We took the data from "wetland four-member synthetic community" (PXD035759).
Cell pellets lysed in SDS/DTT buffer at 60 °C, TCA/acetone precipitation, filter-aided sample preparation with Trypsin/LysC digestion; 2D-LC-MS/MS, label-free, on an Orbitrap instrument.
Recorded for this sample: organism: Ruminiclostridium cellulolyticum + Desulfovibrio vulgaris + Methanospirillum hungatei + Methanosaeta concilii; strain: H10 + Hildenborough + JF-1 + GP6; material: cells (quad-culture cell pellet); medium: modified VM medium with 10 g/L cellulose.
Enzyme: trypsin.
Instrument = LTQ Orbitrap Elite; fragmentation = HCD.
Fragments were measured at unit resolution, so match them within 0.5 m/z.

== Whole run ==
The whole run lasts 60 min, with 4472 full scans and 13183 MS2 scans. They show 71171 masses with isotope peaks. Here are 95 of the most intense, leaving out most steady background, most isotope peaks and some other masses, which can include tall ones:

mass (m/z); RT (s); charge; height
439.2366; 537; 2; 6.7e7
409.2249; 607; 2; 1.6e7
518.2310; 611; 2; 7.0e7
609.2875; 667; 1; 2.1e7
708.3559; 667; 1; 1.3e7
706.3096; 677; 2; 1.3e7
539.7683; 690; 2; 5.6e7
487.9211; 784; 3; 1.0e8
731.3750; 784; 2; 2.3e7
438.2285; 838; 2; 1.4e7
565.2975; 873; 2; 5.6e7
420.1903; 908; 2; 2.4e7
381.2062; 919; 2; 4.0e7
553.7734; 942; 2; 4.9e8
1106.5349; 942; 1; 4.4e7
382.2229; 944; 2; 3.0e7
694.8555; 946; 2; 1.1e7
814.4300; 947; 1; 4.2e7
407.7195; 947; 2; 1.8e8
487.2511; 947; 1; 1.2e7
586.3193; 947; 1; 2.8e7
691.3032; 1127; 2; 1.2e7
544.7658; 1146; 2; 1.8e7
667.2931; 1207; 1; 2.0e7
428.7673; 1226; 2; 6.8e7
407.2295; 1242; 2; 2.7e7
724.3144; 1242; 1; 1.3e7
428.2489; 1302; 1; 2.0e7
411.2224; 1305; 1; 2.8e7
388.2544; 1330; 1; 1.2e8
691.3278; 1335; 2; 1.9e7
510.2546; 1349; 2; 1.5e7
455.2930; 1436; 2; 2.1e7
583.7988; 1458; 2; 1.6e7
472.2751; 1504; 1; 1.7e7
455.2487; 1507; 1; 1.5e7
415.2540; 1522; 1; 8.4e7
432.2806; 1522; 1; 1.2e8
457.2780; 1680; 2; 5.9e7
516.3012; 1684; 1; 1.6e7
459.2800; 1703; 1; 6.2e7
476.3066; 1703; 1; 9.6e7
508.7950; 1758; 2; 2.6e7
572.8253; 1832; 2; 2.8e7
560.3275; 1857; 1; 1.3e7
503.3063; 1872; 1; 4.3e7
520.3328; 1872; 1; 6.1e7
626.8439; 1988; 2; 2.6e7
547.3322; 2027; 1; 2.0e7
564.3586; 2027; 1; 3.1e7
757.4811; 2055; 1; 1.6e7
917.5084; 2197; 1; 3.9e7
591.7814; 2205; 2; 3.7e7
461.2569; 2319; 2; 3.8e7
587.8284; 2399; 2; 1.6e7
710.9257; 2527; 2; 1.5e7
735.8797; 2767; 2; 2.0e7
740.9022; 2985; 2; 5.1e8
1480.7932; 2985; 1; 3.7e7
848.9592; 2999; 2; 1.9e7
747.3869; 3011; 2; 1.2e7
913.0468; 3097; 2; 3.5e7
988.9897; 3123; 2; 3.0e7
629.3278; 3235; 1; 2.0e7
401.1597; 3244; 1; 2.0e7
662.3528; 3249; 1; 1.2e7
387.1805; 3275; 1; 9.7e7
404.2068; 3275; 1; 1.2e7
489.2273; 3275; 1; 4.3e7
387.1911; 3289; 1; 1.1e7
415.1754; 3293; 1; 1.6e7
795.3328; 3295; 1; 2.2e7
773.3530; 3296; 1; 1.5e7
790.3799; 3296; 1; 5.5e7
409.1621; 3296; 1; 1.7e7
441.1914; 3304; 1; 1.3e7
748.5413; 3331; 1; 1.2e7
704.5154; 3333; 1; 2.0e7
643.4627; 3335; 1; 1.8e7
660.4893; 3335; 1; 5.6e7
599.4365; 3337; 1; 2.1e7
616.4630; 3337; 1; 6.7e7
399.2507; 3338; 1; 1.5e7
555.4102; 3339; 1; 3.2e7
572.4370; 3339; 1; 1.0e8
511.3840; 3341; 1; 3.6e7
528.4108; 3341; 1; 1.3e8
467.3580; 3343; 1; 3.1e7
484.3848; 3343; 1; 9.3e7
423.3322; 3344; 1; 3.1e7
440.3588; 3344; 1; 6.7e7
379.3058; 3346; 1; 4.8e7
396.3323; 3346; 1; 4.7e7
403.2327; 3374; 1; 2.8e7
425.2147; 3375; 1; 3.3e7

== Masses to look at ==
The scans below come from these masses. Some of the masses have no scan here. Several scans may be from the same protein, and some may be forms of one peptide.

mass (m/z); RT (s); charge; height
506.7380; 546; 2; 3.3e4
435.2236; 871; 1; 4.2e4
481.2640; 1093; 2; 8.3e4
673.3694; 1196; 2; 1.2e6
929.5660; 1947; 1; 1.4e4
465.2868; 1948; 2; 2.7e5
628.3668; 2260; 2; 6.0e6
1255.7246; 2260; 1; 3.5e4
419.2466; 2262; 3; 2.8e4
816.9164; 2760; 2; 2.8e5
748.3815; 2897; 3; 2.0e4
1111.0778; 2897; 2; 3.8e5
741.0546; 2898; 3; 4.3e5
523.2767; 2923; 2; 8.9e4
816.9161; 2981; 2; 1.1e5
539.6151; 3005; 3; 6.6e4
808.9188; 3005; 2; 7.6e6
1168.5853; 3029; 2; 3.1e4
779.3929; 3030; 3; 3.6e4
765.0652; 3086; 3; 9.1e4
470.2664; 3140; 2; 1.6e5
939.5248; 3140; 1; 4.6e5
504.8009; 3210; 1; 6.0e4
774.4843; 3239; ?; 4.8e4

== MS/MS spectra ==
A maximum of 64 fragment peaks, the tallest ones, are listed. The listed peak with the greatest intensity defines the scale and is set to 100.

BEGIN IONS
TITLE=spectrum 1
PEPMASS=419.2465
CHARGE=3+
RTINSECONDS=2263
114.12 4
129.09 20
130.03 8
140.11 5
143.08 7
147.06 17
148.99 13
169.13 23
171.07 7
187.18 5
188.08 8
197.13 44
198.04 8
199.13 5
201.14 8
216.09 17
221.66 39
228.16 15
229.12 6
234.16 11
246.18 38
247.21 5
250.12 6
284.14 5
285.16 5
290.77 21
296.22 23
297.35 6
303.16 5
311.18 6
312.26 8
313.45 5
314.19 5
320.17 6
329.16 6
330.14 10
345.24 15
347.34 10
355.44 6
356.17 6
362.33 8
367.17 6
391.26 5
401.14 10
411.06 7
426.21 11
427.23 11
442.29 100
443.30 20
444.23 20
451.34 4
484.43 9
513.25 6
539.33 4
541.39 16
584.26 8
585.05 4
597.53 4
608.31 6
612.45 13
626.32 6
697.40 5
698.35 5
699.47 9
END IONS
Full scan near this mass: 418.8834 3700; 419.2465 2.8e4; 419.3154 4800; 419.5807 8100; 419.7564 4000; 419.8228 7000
Fragment matches: 147.06 = y1; 246.18 = y2; 345.24 = y3; 442.29 = y4; 221.66 = y4++; 541.39 = y5; 612.45 = y6; 699.47 = y7; 216.09 = b2; 329.16 = b3; 444.23 = b4; 129.09 = y1-H2O; 228.16 = y2-H2O; 311.18 = b3-H2O; 426.21 = b4-H2O; 427.23 = b4-NH3; 539.33 = b5-H2O; 626.32 = b6-H2O; 697.40 = b7-H2O; 188.08 = a2; 443.30 = y4 M+1
Assignment: NTLDLSAVPVVK [high, 99%]

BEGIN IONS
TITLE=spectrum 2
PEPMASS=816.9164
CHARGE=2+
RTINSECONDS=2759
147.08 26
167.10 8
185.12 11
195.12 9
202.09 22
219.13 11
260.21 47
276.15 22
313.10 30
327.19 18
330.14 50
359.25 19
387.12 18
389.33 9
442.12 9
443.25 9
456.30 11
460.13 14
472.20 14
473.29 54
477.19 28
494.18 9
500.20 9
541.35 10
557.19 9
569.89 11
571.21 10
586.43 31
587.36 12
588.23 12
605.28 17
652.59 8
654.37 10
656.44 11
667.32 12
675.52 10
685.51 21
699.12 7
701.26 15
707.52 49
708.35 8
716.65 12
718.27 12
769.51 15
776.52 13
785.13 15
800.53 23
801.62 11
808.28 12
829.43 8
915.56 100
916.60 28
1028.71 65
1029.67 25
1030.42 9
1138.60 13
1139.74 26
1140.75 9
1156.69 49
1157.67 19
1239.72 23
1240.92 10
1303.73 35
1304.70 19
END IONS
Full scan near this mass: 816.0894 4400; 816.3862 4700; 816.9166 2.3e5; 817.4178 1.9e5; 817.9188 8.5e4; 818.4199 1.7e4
Fragment matches: 147.08 = y1; 260.21 = y2; 359.25 = y3; 473.29 = y4; 586.43 = y5; 685.51 = y6; 800.53 = y7; 915.56 = y8; 1028.71 = y9; 1156.69 = y10; 1303.73 = y11; 652.59 = y11++; 716.65 = y12++; 202.09 = b2; 330.14 = b3; 477.19 = b4; 605.28 = b5; 718.27 = b6; 456.30 = y4-NH3; 707.52 = y12-H2O++; 185.12 = b2-NH3; 313.10 = b3-NH3; 460.13 = b4-NH3; 701.26 = b6-NH3; 1030.42 = b9-NH3; 587.36 = y5 M+1; 801.62 = y7 M+1; 916.60 = y8 M+1; 1029.67 = y9 M+1; 1157.67 = y10 M+1; 1304.70 = y11 M+1
Assignment: SNQM[Oxidation]QIDDVINVLK [high, 99%]

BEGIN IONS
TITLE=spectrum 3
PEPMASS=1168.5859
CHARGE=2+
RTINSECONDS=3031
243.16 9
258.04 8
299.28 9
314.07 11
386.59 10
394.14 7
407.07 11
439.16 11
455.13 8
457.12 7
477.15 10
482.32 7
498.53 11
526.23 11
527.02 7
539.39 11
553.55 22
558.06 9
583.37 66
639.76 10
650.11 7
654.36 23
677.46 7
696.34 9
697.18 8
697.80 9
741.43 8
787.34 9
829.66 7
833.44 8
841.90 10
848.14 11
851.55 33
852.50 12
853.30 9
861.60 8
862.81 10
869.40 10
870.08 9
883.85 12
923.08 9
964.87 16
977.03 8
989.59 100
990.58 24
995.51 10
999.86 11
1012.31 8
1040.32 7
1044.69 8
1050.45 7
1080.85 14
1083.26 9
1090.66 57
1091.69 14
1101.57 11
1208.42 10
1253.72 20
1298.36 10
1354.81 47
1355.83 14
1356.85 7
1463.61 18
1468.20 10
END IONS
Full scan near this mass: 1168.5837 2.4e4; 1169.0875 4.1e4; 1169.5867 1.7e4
Fragment matches: 989.59 = y9; 1090.66 = y10; 1253.72 = y11; 1354.81 = y12; 841.90 = y15++; 455.13 = b4; 526.23 = b5; 583.37 = b6; 654.36 = b7; 869.40 = b9; 677.46 = y6-NH3; 851.55 = b9-H2O; 990.58 = y9 M+1; 1091.69 = y10 M+1; 1355.83 = y12 M+1
Assignment: [Gln->pyro-Glu]-QTIEAGANTITYTPPTSAELFK [fairly high, 90%]

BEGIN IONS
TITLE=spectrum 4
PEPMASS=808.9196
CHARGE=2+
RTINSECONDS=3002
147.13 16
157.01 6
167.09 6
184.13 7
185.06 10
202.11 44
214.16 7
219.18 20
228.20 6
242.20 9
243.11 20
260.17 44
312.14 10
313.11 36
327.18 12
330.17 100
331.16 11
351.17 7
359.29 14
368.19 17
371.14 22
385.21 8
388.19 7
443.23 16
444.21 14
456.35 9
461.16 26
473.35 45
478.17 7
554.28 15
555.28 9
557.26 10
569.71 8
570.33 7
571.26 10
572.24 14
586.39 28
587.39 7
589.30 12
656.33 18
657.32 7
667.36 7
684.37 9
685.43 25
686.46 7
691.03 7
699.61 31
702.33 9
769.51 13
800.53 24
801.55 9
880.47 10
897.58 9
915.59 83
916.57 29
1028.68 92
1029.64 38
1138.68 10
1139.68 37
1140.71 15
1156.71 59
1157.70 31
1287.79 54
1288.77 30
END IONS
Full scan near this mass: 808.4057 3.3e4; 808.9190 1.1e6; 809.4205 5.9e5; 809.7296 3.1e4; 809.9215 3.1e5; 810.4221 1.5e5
Against scan 2, the neutral mass is about 15.99 Da lighter. Recurring here: that scan's y2, y3, y4, y5, y7, y8, y9 and y10. Shifted by that mass: that scan's b4 to 461.16, b5 to 589.30, b6 to 702.33, y11 to 1287.79.
Fragment matches: 147.13 = y1; 260.17 = y2; 359.29 = y3; 473.35 = y4; 586.39 = y5; 800.53 = y7; 915.59 = y8; 1028.68 = y9; 1156.71 = y10; 1287.79 = y11; 202.11 = b2; 330.17 = b3; 461.16 = b4; 589.30 = b5; 702.33 = b6; 242.20 = y2-H2O; 243.11 = y2-NH3; 456.35 = y4-NH3; 667.36 = y6-H2O; 897.58 = y8-H2O; 1138.68 = y10-H2O; 1139.68 = y10-NH3; 184.13 = b2-H2O; 185.06 = b2-NH3; 312.14 = b3-H2O; 313.11 = b3-NH3; 443.23 = b4-H2O; 571.26 = b5-H2O; 572.24 = b5-NH3; 684.37 = b6-H2O; 685.43 = y6 or b6-NH3; 587.39 = y5 M+1; 801.55 = y7 M+1; 916.57 = y8 M+1; 1029.64 = y9 M+1; 1140.71 = y10-NH3 M+1; 1157.70 = y10 M+1; 1288.77 = y11 M+1
Assignment: SNQMQIDDVINVLK [high, 99%]

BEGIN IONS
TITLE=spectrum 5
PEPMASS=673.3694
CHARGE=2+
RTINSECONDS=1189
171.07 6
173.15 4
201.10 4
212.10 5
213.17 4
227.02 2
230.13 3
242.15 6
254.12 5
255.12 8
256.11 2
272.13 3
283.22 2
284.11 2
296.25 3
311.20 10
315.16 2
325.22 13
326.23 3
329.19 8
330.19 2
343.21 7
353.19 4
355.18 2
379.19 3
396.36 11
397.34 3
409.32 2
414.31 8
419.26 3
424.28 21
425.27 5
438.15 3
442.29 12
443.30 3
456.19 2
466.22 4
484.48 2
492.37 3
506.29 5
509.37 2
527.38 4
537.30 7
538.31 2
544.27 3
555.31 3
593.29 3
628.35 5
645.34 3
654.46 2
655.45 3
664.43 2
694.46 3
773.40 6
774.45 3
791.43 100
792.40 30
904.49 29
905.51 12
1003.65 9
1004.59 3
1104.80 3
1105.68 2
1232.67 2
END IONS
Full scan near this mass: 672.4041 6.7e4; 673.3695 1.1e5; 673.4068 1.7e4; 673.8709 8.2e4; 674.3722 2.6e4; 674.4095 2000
Fragment matches: 419.26 = y4; 506.29 = y5; 593.29 = y6; 694.46 = y7; 791.43 = y8; 396.36 = y8++; 904.49 = y9; 1003.65 = y10; 1232.67 = y13; 171.07 = b2; 242.15 = b3; 343.21 = b4; 442.29 = b5; 555.31 = b6; 230.13 = y2-H2O; 773.40 = y8-H2O; 325.22 = b4-H2O; 424.28 = b5-H2O; 537.30 = b6-H2O; 315.16 = a4; 414.31 = a5; 527.38 = a6; 443.30 = b5 M+1; 792.40 = y8 M+1; 905.51 = y9 M+1; 1004.59 = y10 M+1
Assignment: LGATVIPTSSGNTK [high, 99%]

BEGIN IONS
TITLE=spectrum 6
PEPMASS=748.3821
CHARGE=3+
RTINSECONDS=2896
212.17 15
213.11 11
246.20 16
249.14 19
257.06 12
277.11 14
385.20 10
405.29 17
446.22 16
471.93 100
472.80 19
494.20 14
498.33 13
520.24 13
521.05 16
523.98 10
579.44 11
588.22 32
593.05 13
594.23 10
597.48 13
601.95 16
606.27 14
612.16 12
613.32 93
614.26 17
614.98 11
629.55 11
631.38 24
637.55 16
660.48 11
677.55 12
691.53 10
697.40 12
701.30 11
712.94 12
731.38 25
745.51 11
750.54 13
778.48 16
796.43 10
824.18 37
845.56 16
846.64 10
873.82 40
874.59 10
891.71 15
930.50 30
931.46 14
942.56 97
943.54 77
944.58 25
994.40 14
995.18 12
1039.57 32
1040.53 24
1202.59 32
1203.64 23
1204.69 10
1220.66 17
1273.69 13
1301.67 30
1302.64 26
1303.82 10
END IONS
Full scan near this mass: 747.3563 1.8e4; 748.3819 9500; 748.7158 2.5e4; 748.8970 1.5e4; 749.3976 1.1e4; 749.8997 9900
Fragment matches: 246.20 = y2; 446.22 = y4; 660.48 = y6; 731.38 = y7; 845.56 = y8; 942.56 = y9; 471.93 = y9++; 750.54 = y14++; 824.18 = y15++; 873.82 = y16++; 257.06 = b3; 385.20 = b4; 498.33 = b5; 597.48 = b6; 1039.57 = b10; 520.24 = b10++; 1202.59 = b11; 601.95 = b11++; 1301.67 = b12; 712.94 = y13-H2O++; 579.44 = b6-H2O; 593.05 = b11-H2O++; 846.64 = y8 M+1; 1040.53 = b10 M+1; 1203.64 = b11 M+1; 1302.64 = b12 M+1
Assignment: AGQQLVFGTDYVPNATIAEVK, carrying a sodium ion in place of a proton (+21.982 Da) at an undetermined site [fairly high, 90%]

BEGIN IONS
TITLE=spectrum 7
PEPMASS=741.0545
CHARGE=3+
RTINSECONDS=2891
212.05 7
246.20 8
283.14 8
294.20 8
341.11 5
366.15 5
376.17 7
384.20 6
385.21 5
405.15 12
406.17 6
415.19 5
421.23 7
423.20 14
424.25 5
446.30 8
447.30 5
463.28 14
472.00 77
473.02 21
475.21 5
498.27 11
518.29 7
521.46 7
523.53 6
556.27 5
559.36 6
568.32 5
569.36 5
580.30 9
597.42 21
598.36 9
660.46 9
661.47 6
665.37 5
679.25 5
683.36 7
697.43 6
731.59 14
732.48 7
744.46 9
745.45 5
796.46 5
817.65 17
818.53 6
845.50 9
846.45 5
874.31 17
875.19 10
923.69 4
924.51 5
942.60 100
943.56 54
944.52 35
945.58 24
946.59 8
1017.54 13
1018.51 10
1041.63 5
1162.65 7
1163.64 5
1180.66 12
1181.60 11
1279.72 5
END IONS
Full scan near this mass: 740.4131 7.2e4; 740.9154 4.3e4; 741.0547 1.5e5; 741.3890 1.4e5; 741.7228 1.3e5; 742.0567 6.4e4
Against scan 6, this peptide measures about 21.98 Da lighter. Recurring here: that scan's b6, y2, y4, y6, y7, y8, y9 and y9++. Shifted by that mass: that scan's b10 to 1017.54, b11 to 1180.66, b12 to 1279.72.
Fragment matches: 246.20 = y2; 446.30 = y4; 559.36 = y5; 660.46 = y6; 731.59 = y7; 845.50 = y8; 423.20 = y8++; 942.60 = y9; 472.00 = y9++; 1041.63 = y10; 521.46 = y10++; 498.27 = b5; 597.42 = b6; 744.46 = b7; 1017.54 = b10; 1180.66 = b11; 1279.72 = b12; 580.30 = b6-NH3; 1162.65 = b11-H2O; 598.36 = b6 M+1; 732.48 = y7 M+1; 745.45 = b7 M+1; 846.45 = y8 M+1; 943.56 = y9 M+1; 1018.51 = b10 M+1; 1181.60 = b11 M+1
Assignment: AGQQLVFGTDYVPNATIAEVK [high, 99%]

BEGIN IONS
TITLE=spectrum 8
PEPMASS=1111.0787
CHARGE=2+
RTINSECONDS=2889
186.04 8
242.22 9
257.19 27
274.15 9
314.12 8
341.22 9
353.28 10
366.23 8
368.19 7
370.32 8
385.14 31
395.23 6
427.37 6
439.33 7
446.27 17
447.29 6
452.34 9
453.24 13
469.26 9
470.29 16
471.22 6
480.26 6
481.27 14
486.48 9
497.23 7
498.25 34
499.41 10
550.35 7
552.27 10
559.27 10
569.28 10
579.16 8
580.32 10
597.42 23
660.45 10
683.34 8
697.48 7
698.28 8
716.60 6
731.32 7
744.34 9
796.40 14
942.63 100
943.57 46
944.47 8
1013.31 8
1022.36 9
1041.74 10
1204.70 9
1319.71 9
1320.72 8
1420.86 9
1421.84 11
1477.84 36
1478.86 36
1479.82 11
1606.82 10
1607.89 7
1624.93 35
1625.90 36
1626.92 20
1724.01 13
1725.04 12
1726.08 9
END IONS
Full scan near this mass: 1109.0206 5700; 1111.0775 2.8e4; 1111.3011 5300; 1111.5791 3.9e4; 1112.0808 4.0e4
The same neutral mass as scan 7, in a different charge state and at about the same time. Shared peaks include that scan's b5, b6, b7, y4, y5, y6, y9 and y10.
Fragment matches: 446.27 = y4; 559.27 = y5; 660.45 = y6; 942.63 = y9; 1041.74 = y10; 1204.70 = y11; 1319.71 = y12; 1420.86 = y13; 1477.84 = y14; 1624.93 = y15; 1724.01 = y16; 257.19 = b3; 385.14 = b4; 498.25 = b5; 597.42 = b6; 744.34 = b7; 1606.82 = y15-H2O; 368.19 = b4-NH3; 480.26 = b5-H2O; 481.27 = b5-NH3; 580.32 = b6-NH3; 470.29 = a5; 716.60 = a7; 447.29 = y4 M+1; 499.41 = b5 M+1; 943.57 = y9 M+1; 1320.72 = y12 M+1; 1478.86 = y14 M+1; 1625.90 = y15 M+1; 1725.04 = y16 M+1
Assignment: AGQQLVFGTDYVPNATIAEVK [high, 99%]

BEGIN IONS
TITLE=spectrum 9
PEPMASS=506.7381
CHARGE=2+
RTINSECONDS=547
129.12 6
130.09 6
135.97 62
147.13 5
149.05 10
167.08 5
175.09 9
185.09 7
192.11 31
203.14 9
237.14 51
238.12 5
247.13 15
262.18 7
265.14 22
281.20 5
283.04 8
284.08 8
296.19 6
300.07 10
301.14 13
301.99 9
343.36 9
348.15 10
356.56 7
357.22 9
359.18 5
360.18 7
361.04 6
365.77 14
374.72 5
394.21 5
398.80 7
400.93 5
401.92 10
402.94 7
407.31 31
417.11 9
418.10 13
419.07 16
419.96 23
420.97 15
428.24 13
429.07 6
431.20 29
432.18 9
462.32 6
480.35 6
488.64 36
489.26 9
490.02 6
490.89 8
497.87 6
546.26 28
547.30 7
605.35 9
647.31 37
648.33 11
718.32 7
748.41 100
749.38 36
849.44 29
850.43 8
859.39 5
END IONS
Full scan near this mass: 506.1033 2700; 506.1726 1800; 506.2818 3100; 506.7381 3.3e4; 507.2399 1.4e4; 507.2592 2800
Fragment matches: 175.09 = y1; 360.18 = y3; 431.20 = y4; 546.26 = y5; 647.31 = y6; 748.41 = y7; 374.72 = y7++; 849.44 = y8; 265.14 = b2; 247.13 = b2-H2O; 348.15 = b3-H2O; 237.14 = a2; 497.87 = prec-H2O++; 432.18 = y4 M+1; 547.30 = y5 M+1; 648.33 = y6 M+1; 749.38 = y7 M+1; 850.43 = y8 M+1
Assignment: YTTTDAQGR [high, 99%]

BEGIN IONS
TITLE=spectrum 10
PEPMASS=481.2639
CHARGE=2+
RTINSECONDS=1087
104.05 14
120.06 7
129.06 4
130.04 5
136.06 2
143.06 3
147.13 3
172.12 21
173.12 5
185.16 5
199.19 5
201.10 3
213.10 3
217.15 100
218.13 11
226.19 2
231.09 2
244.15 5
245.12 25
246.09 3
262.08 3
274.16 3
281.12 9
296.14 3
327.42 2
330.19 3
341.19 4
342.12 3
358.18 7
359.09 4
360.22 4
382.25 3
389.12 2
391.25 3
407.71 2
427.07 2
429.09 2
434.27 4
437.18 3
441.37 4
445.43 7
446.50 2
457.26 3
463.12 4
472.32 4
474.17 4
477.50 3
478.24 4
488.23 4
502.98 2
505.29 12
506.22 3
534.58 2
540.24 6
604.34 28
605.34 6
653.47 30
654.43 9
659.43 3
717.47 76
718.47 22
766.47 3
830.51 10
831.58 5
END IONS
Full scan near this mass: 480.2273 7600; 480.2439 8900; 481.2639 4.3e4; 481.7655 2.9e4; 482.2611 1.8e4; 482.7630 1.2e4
Fragment matches: 147.13 = y1; 244.15 = y2; 505.29 = y4; 717.47 = y6; 830.51 = y7; 245.12 = b2; 457.26 = b4; 226.19 = y2-H2O; 488.23 = y4-NH3; 217.15 = a2; 330.19 = a3; 604.34 = y5 or b5; 506.22 = y4 M+1; 831.58 = y7 M+1
Assignment: MIIVM[Oxidation]NPK [high, 99%]

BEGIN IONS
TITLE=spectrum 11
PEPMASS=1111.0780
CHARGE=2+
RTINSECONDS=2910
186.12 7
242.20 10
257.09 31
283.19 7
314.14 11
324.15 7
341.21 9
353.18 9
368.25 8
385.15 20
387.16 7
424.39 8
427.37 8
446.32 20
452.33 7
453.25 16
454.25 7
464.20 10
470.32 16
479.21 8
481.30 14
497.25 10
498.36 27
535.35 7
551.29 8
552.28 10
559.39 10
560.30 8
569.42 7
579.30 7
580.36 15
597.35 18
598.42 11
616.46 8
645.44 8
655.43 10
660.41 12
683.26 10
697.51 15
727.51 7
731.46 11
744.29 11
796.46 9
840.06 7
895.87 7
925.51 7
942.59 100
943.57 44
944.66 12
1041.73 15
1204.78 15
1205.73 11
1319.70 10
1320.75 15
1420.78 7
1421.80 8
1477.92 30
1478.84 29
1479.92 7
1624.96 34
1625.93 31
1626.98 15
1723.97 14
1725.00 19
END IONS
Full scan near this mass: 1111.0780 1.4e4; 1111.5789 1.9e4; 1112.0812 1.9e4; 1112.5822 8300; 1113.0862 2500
Same neutral mass as scan 7, in a different charge state and at about the same time. The peaks in common include scan 7's b6, b7, y4, y5, y6, y7, y9 and y10.
Fragment matches: 446.32 = y4; 559.39 = y5; 660.41 = y6; 731.46 = y7; 942.59 = y9; 1041.73 = y10; 1204.78 = y11; 1319.70 = y12; 1420.78 = y13; 1477.92 = y14; 1624.96 = y15; 1723.97 = y16; 257.09 = b3; 385.15 = b4; 498.36 = b5; 597.35 = b6; 744.29 = b7; 925.51 = y9-NH3; 368.25 = b4-NH3; 481.30 = b5-NH3; 579.30 = b6-H2O; 580.36 = b6-NH3; 727.51 = b7-NH3; 470.32 = a5; 569.42 = a6; 943.57 = y9 M+1; 1205.73 = y11 M+1; 1478.84 = y14 M+1; 1625.93 = y15 M+1; 1725.00 = y16 M+1
Assignment: AGQQLVFGTDYVPNATIAEVK [high, 99%]

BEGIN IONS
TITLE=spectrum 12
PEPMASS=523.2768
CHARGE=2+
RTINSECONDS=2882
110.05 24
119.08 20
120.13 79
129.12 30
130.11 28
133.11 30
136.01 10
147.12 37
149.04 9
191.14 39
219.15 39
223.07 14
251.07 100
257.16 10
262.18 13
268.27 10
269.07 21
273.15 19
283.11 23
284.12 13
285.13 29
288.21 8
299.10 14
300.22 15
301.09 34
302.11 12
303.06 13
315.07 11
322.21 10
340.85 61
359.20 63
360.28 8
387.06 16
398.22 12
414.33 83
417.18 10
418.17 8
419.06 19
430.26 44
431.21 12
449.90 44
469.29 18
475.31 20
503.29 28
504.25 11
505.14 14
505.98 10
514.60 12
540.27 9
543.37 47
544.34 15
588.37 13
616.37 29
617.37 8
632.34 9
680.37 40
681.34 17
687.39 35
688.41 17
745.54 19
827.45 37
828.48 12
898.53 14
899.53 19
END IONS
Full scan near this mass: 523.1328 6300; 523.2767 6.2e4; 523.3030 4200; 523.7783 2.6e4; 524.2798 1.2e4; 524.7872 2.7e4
Fragment matches: nothing assigned
Assignment: unknown

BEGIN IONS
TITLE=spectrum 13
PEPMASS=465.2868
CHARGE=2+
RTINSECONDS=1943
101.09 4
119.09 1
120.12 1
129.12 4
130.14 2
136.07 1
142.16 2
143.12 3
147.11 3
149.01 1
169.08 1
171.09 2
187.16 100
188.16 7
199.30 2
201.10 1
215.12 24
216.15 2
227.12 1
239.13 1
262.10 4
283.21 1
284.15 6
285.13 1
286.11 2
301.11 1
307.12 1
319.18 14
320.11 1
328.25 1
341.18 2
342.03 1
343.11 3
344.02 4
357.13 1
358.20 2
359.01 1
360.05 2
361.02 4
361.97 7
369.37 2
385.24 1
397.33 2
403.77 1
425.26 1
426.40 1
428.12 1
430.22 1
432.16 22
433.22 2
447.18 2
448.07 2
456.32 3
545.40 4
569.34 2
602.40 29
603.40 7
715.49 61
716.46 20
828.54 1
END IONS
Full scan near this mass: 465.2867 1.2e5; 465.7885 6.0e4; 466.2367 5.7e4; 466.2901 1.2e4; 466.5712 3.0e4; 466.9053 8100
Fragment matches: 147.11 = y1; 262.10 = y2; 319.18 = y3; 432.16 = y4; 545.40 = y5; 602.40 = y6; 715.49 = y7; 358.20 = y7++; 215.12 = b2; 129.12 = y1-H2O; 187.16 = a2; 456.32 = prec-H2O++; 433.22 = y4 M+1; 603.40 = y6 M+1; 716.46 = y7 M+1
Assignment: TIIGIIGDK [high, 99%]

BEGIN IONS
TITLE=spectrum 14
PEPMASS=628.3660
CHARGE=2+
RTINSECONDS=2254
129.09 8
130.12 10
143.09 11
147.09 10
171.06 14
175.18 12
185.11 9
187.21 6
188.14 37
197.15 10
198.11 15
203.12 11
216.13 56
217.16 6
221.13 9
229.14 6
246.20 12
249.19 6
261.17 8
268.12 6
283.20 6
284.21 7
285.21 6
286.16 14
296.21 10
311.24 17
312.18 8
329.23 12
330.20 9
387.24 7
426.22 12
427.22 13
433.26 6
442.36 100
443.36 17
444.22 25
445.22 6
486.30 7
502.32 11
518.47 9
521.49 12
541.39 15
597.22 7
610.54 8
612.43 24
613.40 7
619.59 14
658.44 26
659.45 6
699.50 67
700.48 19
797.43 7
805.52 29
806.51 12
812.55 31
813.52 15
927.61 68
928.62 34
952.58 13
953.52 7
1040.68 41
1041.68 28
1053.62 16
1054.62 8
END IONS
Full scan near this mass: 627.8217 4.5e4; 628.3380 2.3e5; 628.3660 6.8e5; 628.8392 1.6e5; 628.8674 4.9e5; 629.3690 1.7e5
The same neutral mass as scan 1, in a different charge state and at about the same time. Shared peaks include that scan's b3, b4, y1, y2, y4, y5, y6 and y7.
Fragment matches: 147.09 = y1; 246.20 = y2; 442.36 = y4; 541.39 = y5; 612.43 = y6; 699.50 = y7; 812.55 = y8; 927.61 = y9; 1040.68 = y10; 216.13 = b2; 329.23 = b3; 444.22 = b4; 129.09 = y1-H2O; 130.12 = y1-NH3; 229.14 = y2-NH3; 198.11 = b2-H2O; 311.24 = b3-H2O; 426.22 = b4-H2O; 427.22 = b4-NH3; 797.43 = b8-NH3; 188.14 = a2; 619.59 = prec-H2O++; 443.36 = y4 M+1; 445.22 = b4 M+1; 613.40 = y6 M+1; 700.48 = y7 M+1; 813.52 = y8 M+1; 928.62 = y9 M+1; 1041.68 = y10 M+1
Assignment: NTLDLSAVPVVK [high, 99%]

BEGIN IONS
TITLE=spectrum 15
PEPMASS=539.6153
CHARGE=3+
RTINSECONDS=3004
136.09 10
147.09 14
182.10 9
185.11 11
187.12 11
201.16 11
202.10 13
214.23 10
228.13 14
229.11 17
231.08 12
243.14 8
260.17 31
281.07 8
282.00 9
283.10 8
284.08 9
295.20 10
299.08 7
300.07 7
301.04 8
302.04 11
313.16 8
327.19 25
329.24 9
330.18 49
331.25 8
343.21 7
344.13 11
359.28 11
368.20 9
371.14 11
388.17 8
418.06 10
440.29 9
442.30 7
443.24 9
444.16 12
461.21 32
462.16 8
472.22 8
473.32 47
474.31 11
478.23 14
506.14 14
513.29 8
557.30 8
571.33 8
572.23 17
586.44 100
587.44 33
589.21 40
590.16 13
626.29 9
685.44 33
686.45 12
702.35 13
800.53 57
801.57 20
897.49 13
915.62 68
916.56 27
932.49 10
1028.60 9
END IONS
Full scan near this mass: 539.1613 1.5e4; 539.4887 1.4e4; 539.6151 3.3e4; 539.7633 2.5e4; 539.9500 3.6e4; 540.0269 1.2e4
The same neutral mass as scan 4, in a different charge state and at about the same time. Shared peaks include that scan's y1, y2, y3, y4, y5, y7, y8 and y9.
Fragment matches: 147.09 = y1; 260.17 = y2; 359.28 = y3; 473.32 = y4; 586.44 = y5; 685.44 = y6; 343.21 = y6++; 800.53 = y7; 915.62 = y8; 1028.60 = y9; 202.10 = b2; 330.18 = b3; 461.21 = b4; 589.21 = b5; 702.35 = b6; 932.49 = b8; 897.49 = y8-H2O; 185.11 = b2-NH3; 313.16 = b3-NH3; 443.24 = b4-H2O; 444.16 = b4-NH3; 571.33 = b5-H2O; 572.23 = b5-NH3; 462.16 = b4 M+1; 474.31 = y4 M+1; 587.44 = y5 M+1; 590.16 = b5 M+1; 686.45 = y6 M+1; 801.57 = y7 M+1; 916.56 = y8 M+1
Assignment: SNQMQIDDVINVLK [high, 99%]

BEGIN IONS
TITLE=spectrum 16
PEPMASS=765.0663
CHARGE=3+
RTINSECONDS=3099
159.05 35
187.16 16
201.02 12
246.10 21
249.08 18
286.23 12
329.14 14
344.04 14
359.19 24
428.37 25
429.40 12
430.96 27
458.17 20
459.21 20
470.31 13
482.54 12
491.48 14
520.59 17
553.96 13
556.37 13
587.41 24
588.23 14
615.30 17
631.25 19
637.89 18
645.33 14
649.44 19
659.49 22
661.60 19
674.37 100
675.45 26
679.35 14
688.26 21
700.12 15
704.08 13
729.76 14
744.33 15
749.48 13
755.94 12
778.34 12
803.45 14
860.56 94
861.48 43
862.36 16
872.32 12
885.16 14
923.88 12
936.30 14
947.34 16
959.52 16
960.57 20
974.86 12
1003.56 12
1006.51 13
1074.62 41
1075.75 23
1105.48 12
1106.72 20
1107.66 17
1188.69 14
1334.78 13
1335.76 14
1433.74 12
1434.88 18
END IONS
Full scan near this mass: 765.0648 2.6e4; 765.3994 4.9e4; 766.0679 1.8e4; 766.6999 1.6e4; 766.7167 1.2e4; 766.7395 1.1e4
Fragment matches: 246.10 = y2; 359.19 = y3; 458.17 = y4; 587.41 = y5; 674.37 = y6; 860.56 = y7; 430.96 = y7++; 959.52 = y8; 1074.62 = y9; 329.14 = b3; 428.37 = b4; 749.48 = b7; 1106.72 = b10; 553.96 = b10++; 1334.78 = b12; 1433.74 = b13; 159.05 = immonium W; 675.45 = y6 M+1; 861.48 = y7 M+1; 1075.75 = y9 M+1; 1107.66 = b10 M+1
Assignment: KTVVGYTQNDLDVWSEVIAR [high, 99%]

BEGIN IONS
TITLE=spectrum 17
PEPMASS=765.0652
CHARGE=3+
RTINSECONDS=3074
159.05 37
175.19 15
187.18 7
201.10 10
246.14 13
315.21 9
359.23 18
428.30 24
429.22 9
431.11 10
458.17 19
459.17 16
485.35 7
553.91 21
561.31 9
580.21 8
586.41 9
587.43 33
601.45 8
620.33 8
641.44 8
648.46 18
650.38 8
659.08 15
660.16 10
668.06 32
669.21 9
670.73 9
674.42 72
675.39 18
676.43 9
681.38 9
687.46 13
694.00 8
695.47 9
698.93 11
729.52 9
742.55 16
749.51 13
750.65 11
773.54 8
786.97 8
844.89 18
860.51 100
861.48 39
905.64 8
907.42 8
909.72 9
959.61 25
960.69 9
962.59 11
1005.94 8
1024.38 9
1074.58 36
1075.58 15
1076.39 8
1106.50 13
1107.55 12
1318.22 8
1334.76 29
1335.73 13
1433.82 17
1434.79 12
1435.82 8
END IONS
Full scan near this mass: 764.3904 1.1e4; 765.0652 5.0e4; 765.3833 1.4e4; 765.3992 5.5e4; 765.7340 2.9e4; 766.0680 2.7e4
Same precursor as scan 16 and at about the same time. Shared peaks include scan 16's b13, y2, y3, y5, y6, y7, y8 and y9.
Fragment matches: 175.19 = y1; 246.14 = y2; 359.23 = y3; 587.43 = y5; 674.42 = y6; 860.51 = y7; 959.61 = y8; 1074.58 = y9; 428.30 = b4; 485.35 = b5; 648.46 = b6; 749.51 = b7; 1106.50 = b10; 553.91 = b10++; 1334.76 = b12; 668.06 = b12++; 1433.82 = b13; 601.45 = b11-H2O++; 659.08 = b12-H2O++; 909.72 = b16-H2O++; 620.33 = a6; 159.05 = immonium W; 429.22 = b4 M+1; 675.39 = y6 M+1; 861.48 = y7 M+1; 960.69 = y8 M+1; 1075.58 = y9 M+1; 1335.73 = b12 M+1; 1434.79 = b13 M+1
Assignment: KTVVGYTQNDLDVWSEVIAR [high, 99%]

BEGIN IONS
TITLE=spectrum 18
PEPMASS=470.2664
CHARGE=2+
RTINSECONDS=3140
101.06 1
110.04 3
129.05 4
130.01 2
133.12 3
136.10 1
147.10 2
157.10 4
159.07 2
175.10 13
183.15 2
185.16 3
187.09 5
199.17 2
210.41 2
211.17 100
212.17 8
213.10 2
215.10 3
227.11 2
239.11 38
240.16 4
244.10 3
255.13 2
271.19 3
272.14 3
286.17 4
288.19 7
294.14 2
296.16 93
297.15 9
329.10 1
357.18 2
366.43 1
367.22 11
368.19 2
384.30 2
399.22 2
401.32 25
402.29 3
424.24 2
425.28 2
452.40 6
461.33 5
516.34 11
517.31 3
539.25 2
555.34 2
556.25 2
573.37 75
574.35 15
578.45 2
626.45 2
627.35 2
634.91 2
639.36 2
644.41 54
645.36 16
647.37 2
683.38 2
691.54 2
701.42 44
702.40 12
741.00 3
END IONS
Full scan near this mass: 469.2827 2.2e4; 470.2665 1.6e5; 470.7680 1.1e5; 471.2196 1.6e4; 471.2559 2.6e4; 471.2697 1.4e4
Fragment matches: 175.10 = y1; 288.19 = y2; 401.32 = y3; 644.41 = y5; 199.17 = b2; 296.16 = b3; 539.25 = b5; 157.10 = y1-H2O; 271.19 = y2-NH3; 626.45 = y5-H2O; 402.29 = y3 M+1; 645.36 = y5 M+1
Assignment: PTPNEIIR [fairly high, 95%]

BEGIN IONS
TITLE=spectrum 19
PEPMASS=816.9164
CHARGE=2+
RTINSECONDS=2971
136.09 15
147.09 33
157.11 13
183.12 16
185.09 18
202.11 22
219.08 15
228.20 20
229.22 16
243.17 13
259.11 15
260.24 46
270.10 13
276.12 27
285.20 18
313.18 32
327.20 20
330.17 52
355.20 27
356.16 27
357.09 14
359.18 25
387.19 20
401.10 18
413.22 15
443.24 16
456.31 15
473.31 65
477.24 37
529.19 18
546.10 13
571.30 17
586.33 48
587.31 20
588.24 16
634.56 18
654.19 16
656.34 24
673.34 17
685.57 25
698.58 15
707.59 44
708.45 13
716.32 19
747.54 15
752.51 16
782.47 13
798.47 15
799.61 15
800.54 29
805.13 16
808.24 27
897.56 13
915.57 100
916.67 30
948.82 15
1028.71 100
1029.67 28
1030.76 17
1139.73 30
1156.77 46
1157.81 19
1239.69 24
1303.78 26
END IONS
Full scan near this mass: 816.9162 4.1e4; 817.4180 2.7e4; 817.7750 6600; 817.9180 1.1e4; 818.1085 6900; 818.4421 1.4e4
The same precursor as scan 2, but 4 min later. Recurring here: that scan's y4, y5, y6, y7, y8, y9, y10 and y11.
Fragment matches: 147.09 = y1; 260.24 = y2; 359.18 = y3; 473.31 = y4; 586.33 = y5; 685.57 = y6; 800.54 = y7; 915.57 = y8; 1028.71 = y9; 1156.77 = y10; 1303.78 = y11; 202.11 = b2; 330.17 = b3; 477.24 = b4; 243.17 = y2-NH3; 456.31 = y4-NH3; 897.56 = y8-H2O; 707.59 = y12-H2O++; 185.09 = b2-NH3; 313.18 = b3-NH3; 808.24 = prec-H2O++; 916.67 = y8 M+1; 1029.67 = y9 M+1; 1157.81 = y10 M+1
Assignment: SNQM[Oxidation]QIDDVINVLK [high, 99%]

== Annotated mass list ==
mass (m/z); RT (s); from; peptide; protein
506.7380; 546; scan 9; YTTTDAQGR; DUF4330 domain-containing protein (B8I8C5)
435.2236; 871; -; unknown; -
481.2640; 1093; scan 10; MIIVM[Oxidation]NPK; Phospho-2-dehydro-3-deoxyheptonate aldolase (B8I874)
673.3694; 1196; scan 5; LGATVIPTSSGNTK; Phenylacetate-coenzyme A ligase (B8I7C5)
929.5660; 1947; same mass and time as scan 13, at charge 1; TIIGIIGDK; Phospho-2-dehydro-3-deoxyheptonate aldolase (B8I874)
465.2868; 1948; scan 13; TIIGIIGDK; Phospho-2-dehydro-3-deoxyheptonate aldolase (B8I874)
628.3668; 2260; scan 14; NTLDLSAVPVVK; Phospho-2-dehydro-3-deoxyheptonate aldolase (B8I874)
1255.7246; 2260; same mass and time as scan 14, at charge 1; NTLDLSAVPVVK; Phospho-2-dehydro-3-deoxyheptonate aldolase (B8I874)
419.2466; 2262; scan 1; NTLDLSAVPVVK; Phospho-2-dehydro-3-deoxyheptonate aldolase (B8I874)
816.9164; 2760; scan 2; SNQM[Oxidation]QIDDVINVLK; Phospho-2-dehydro-3-deoxyheptonate aldolase (B8I874)
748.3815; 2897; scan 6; AGQQLVFGTDYVPNATIAEVK, carrying a sodium ion in place of a proton (+21.982 Da) at an undetermined site; DUF4330 domain-containing protein (B8I8C5)
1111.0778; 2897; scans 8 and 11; AGQQLVFGTDYVPNATIAEVK; DUF4330 domain-containing protein (B8I8C5)
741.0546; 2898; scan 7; AGQQLVFGTDYVPNATIAEVK; DUF4330 domain-containing protein (B8I8C5)
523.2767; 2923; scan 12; unknown; -
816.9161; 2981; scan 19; SNQM[Oxidation]QIDDVINVLK; Phospho-2-dehydro-3-deoxyheptonate aldolase (B8I874)
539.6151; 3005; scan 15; SNQMQIDDVINVLK; Phospho-2-dehydro-3-deoxyheptonate aldolase (B8I874)
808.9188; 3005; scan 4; SNQMQIDDVINVLK; Phospho-2-dehydro-3-deoxyheptonate aldolase (B8I874)
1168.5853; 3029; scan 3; [Gln->pyro-Glu]-QTIEAGANTITYTPPTSAELFK; Hydrolase (B8I5M7)
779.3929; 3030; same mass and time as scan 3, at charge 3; [Gln->pyro-Glu]-QTIEAGANTITYTPPTSAELFK; Hydrolase (B8I5M7)
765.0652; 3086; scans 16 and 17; KTVVGYTQNDLDVWSEVIAR; Phenylacetate-coenzyme A ligase (B8I7C5)
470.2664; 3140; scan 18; PTPNEIIR; Hydrolase (B8I5M7)
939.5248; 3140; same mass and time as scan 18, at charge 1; PTPNEIIR; Hydrolase (B8I5M7)
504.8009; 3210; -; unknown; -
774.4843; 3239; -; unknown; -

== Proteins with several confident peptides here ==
- Scans 1, 2, 4, 10, 13, 14, 15 and 19: 4 peptides of Phospho-2-dehydro-3-deoxyheptonate aldolase (Ccel_2880, B8I874). These scans cover residues 1-22, 37-45 and 248-259 of its 341 residues.
- Scans 3 and 18: 2 peptides of Hydrolase (Ccel_2433, B8I5M7). These scans cover residues 112-119 and 188-209 of its 219 residues.
- Scans 5, 16 and 17: 2 peptides of Phenylacetate-coenzyme A ligase (Ccel_0669, B8I7C5). These scans cover residues 98-117 and 152-165 of its 433 residues.
- Scans 6, 7, 8, 9 and 11: 2 peptides of DUF4330 domain-containing protein (Ccel_2931, B8I8C5). These scans cover residues 70-90 and 96-104 of its 164 residues.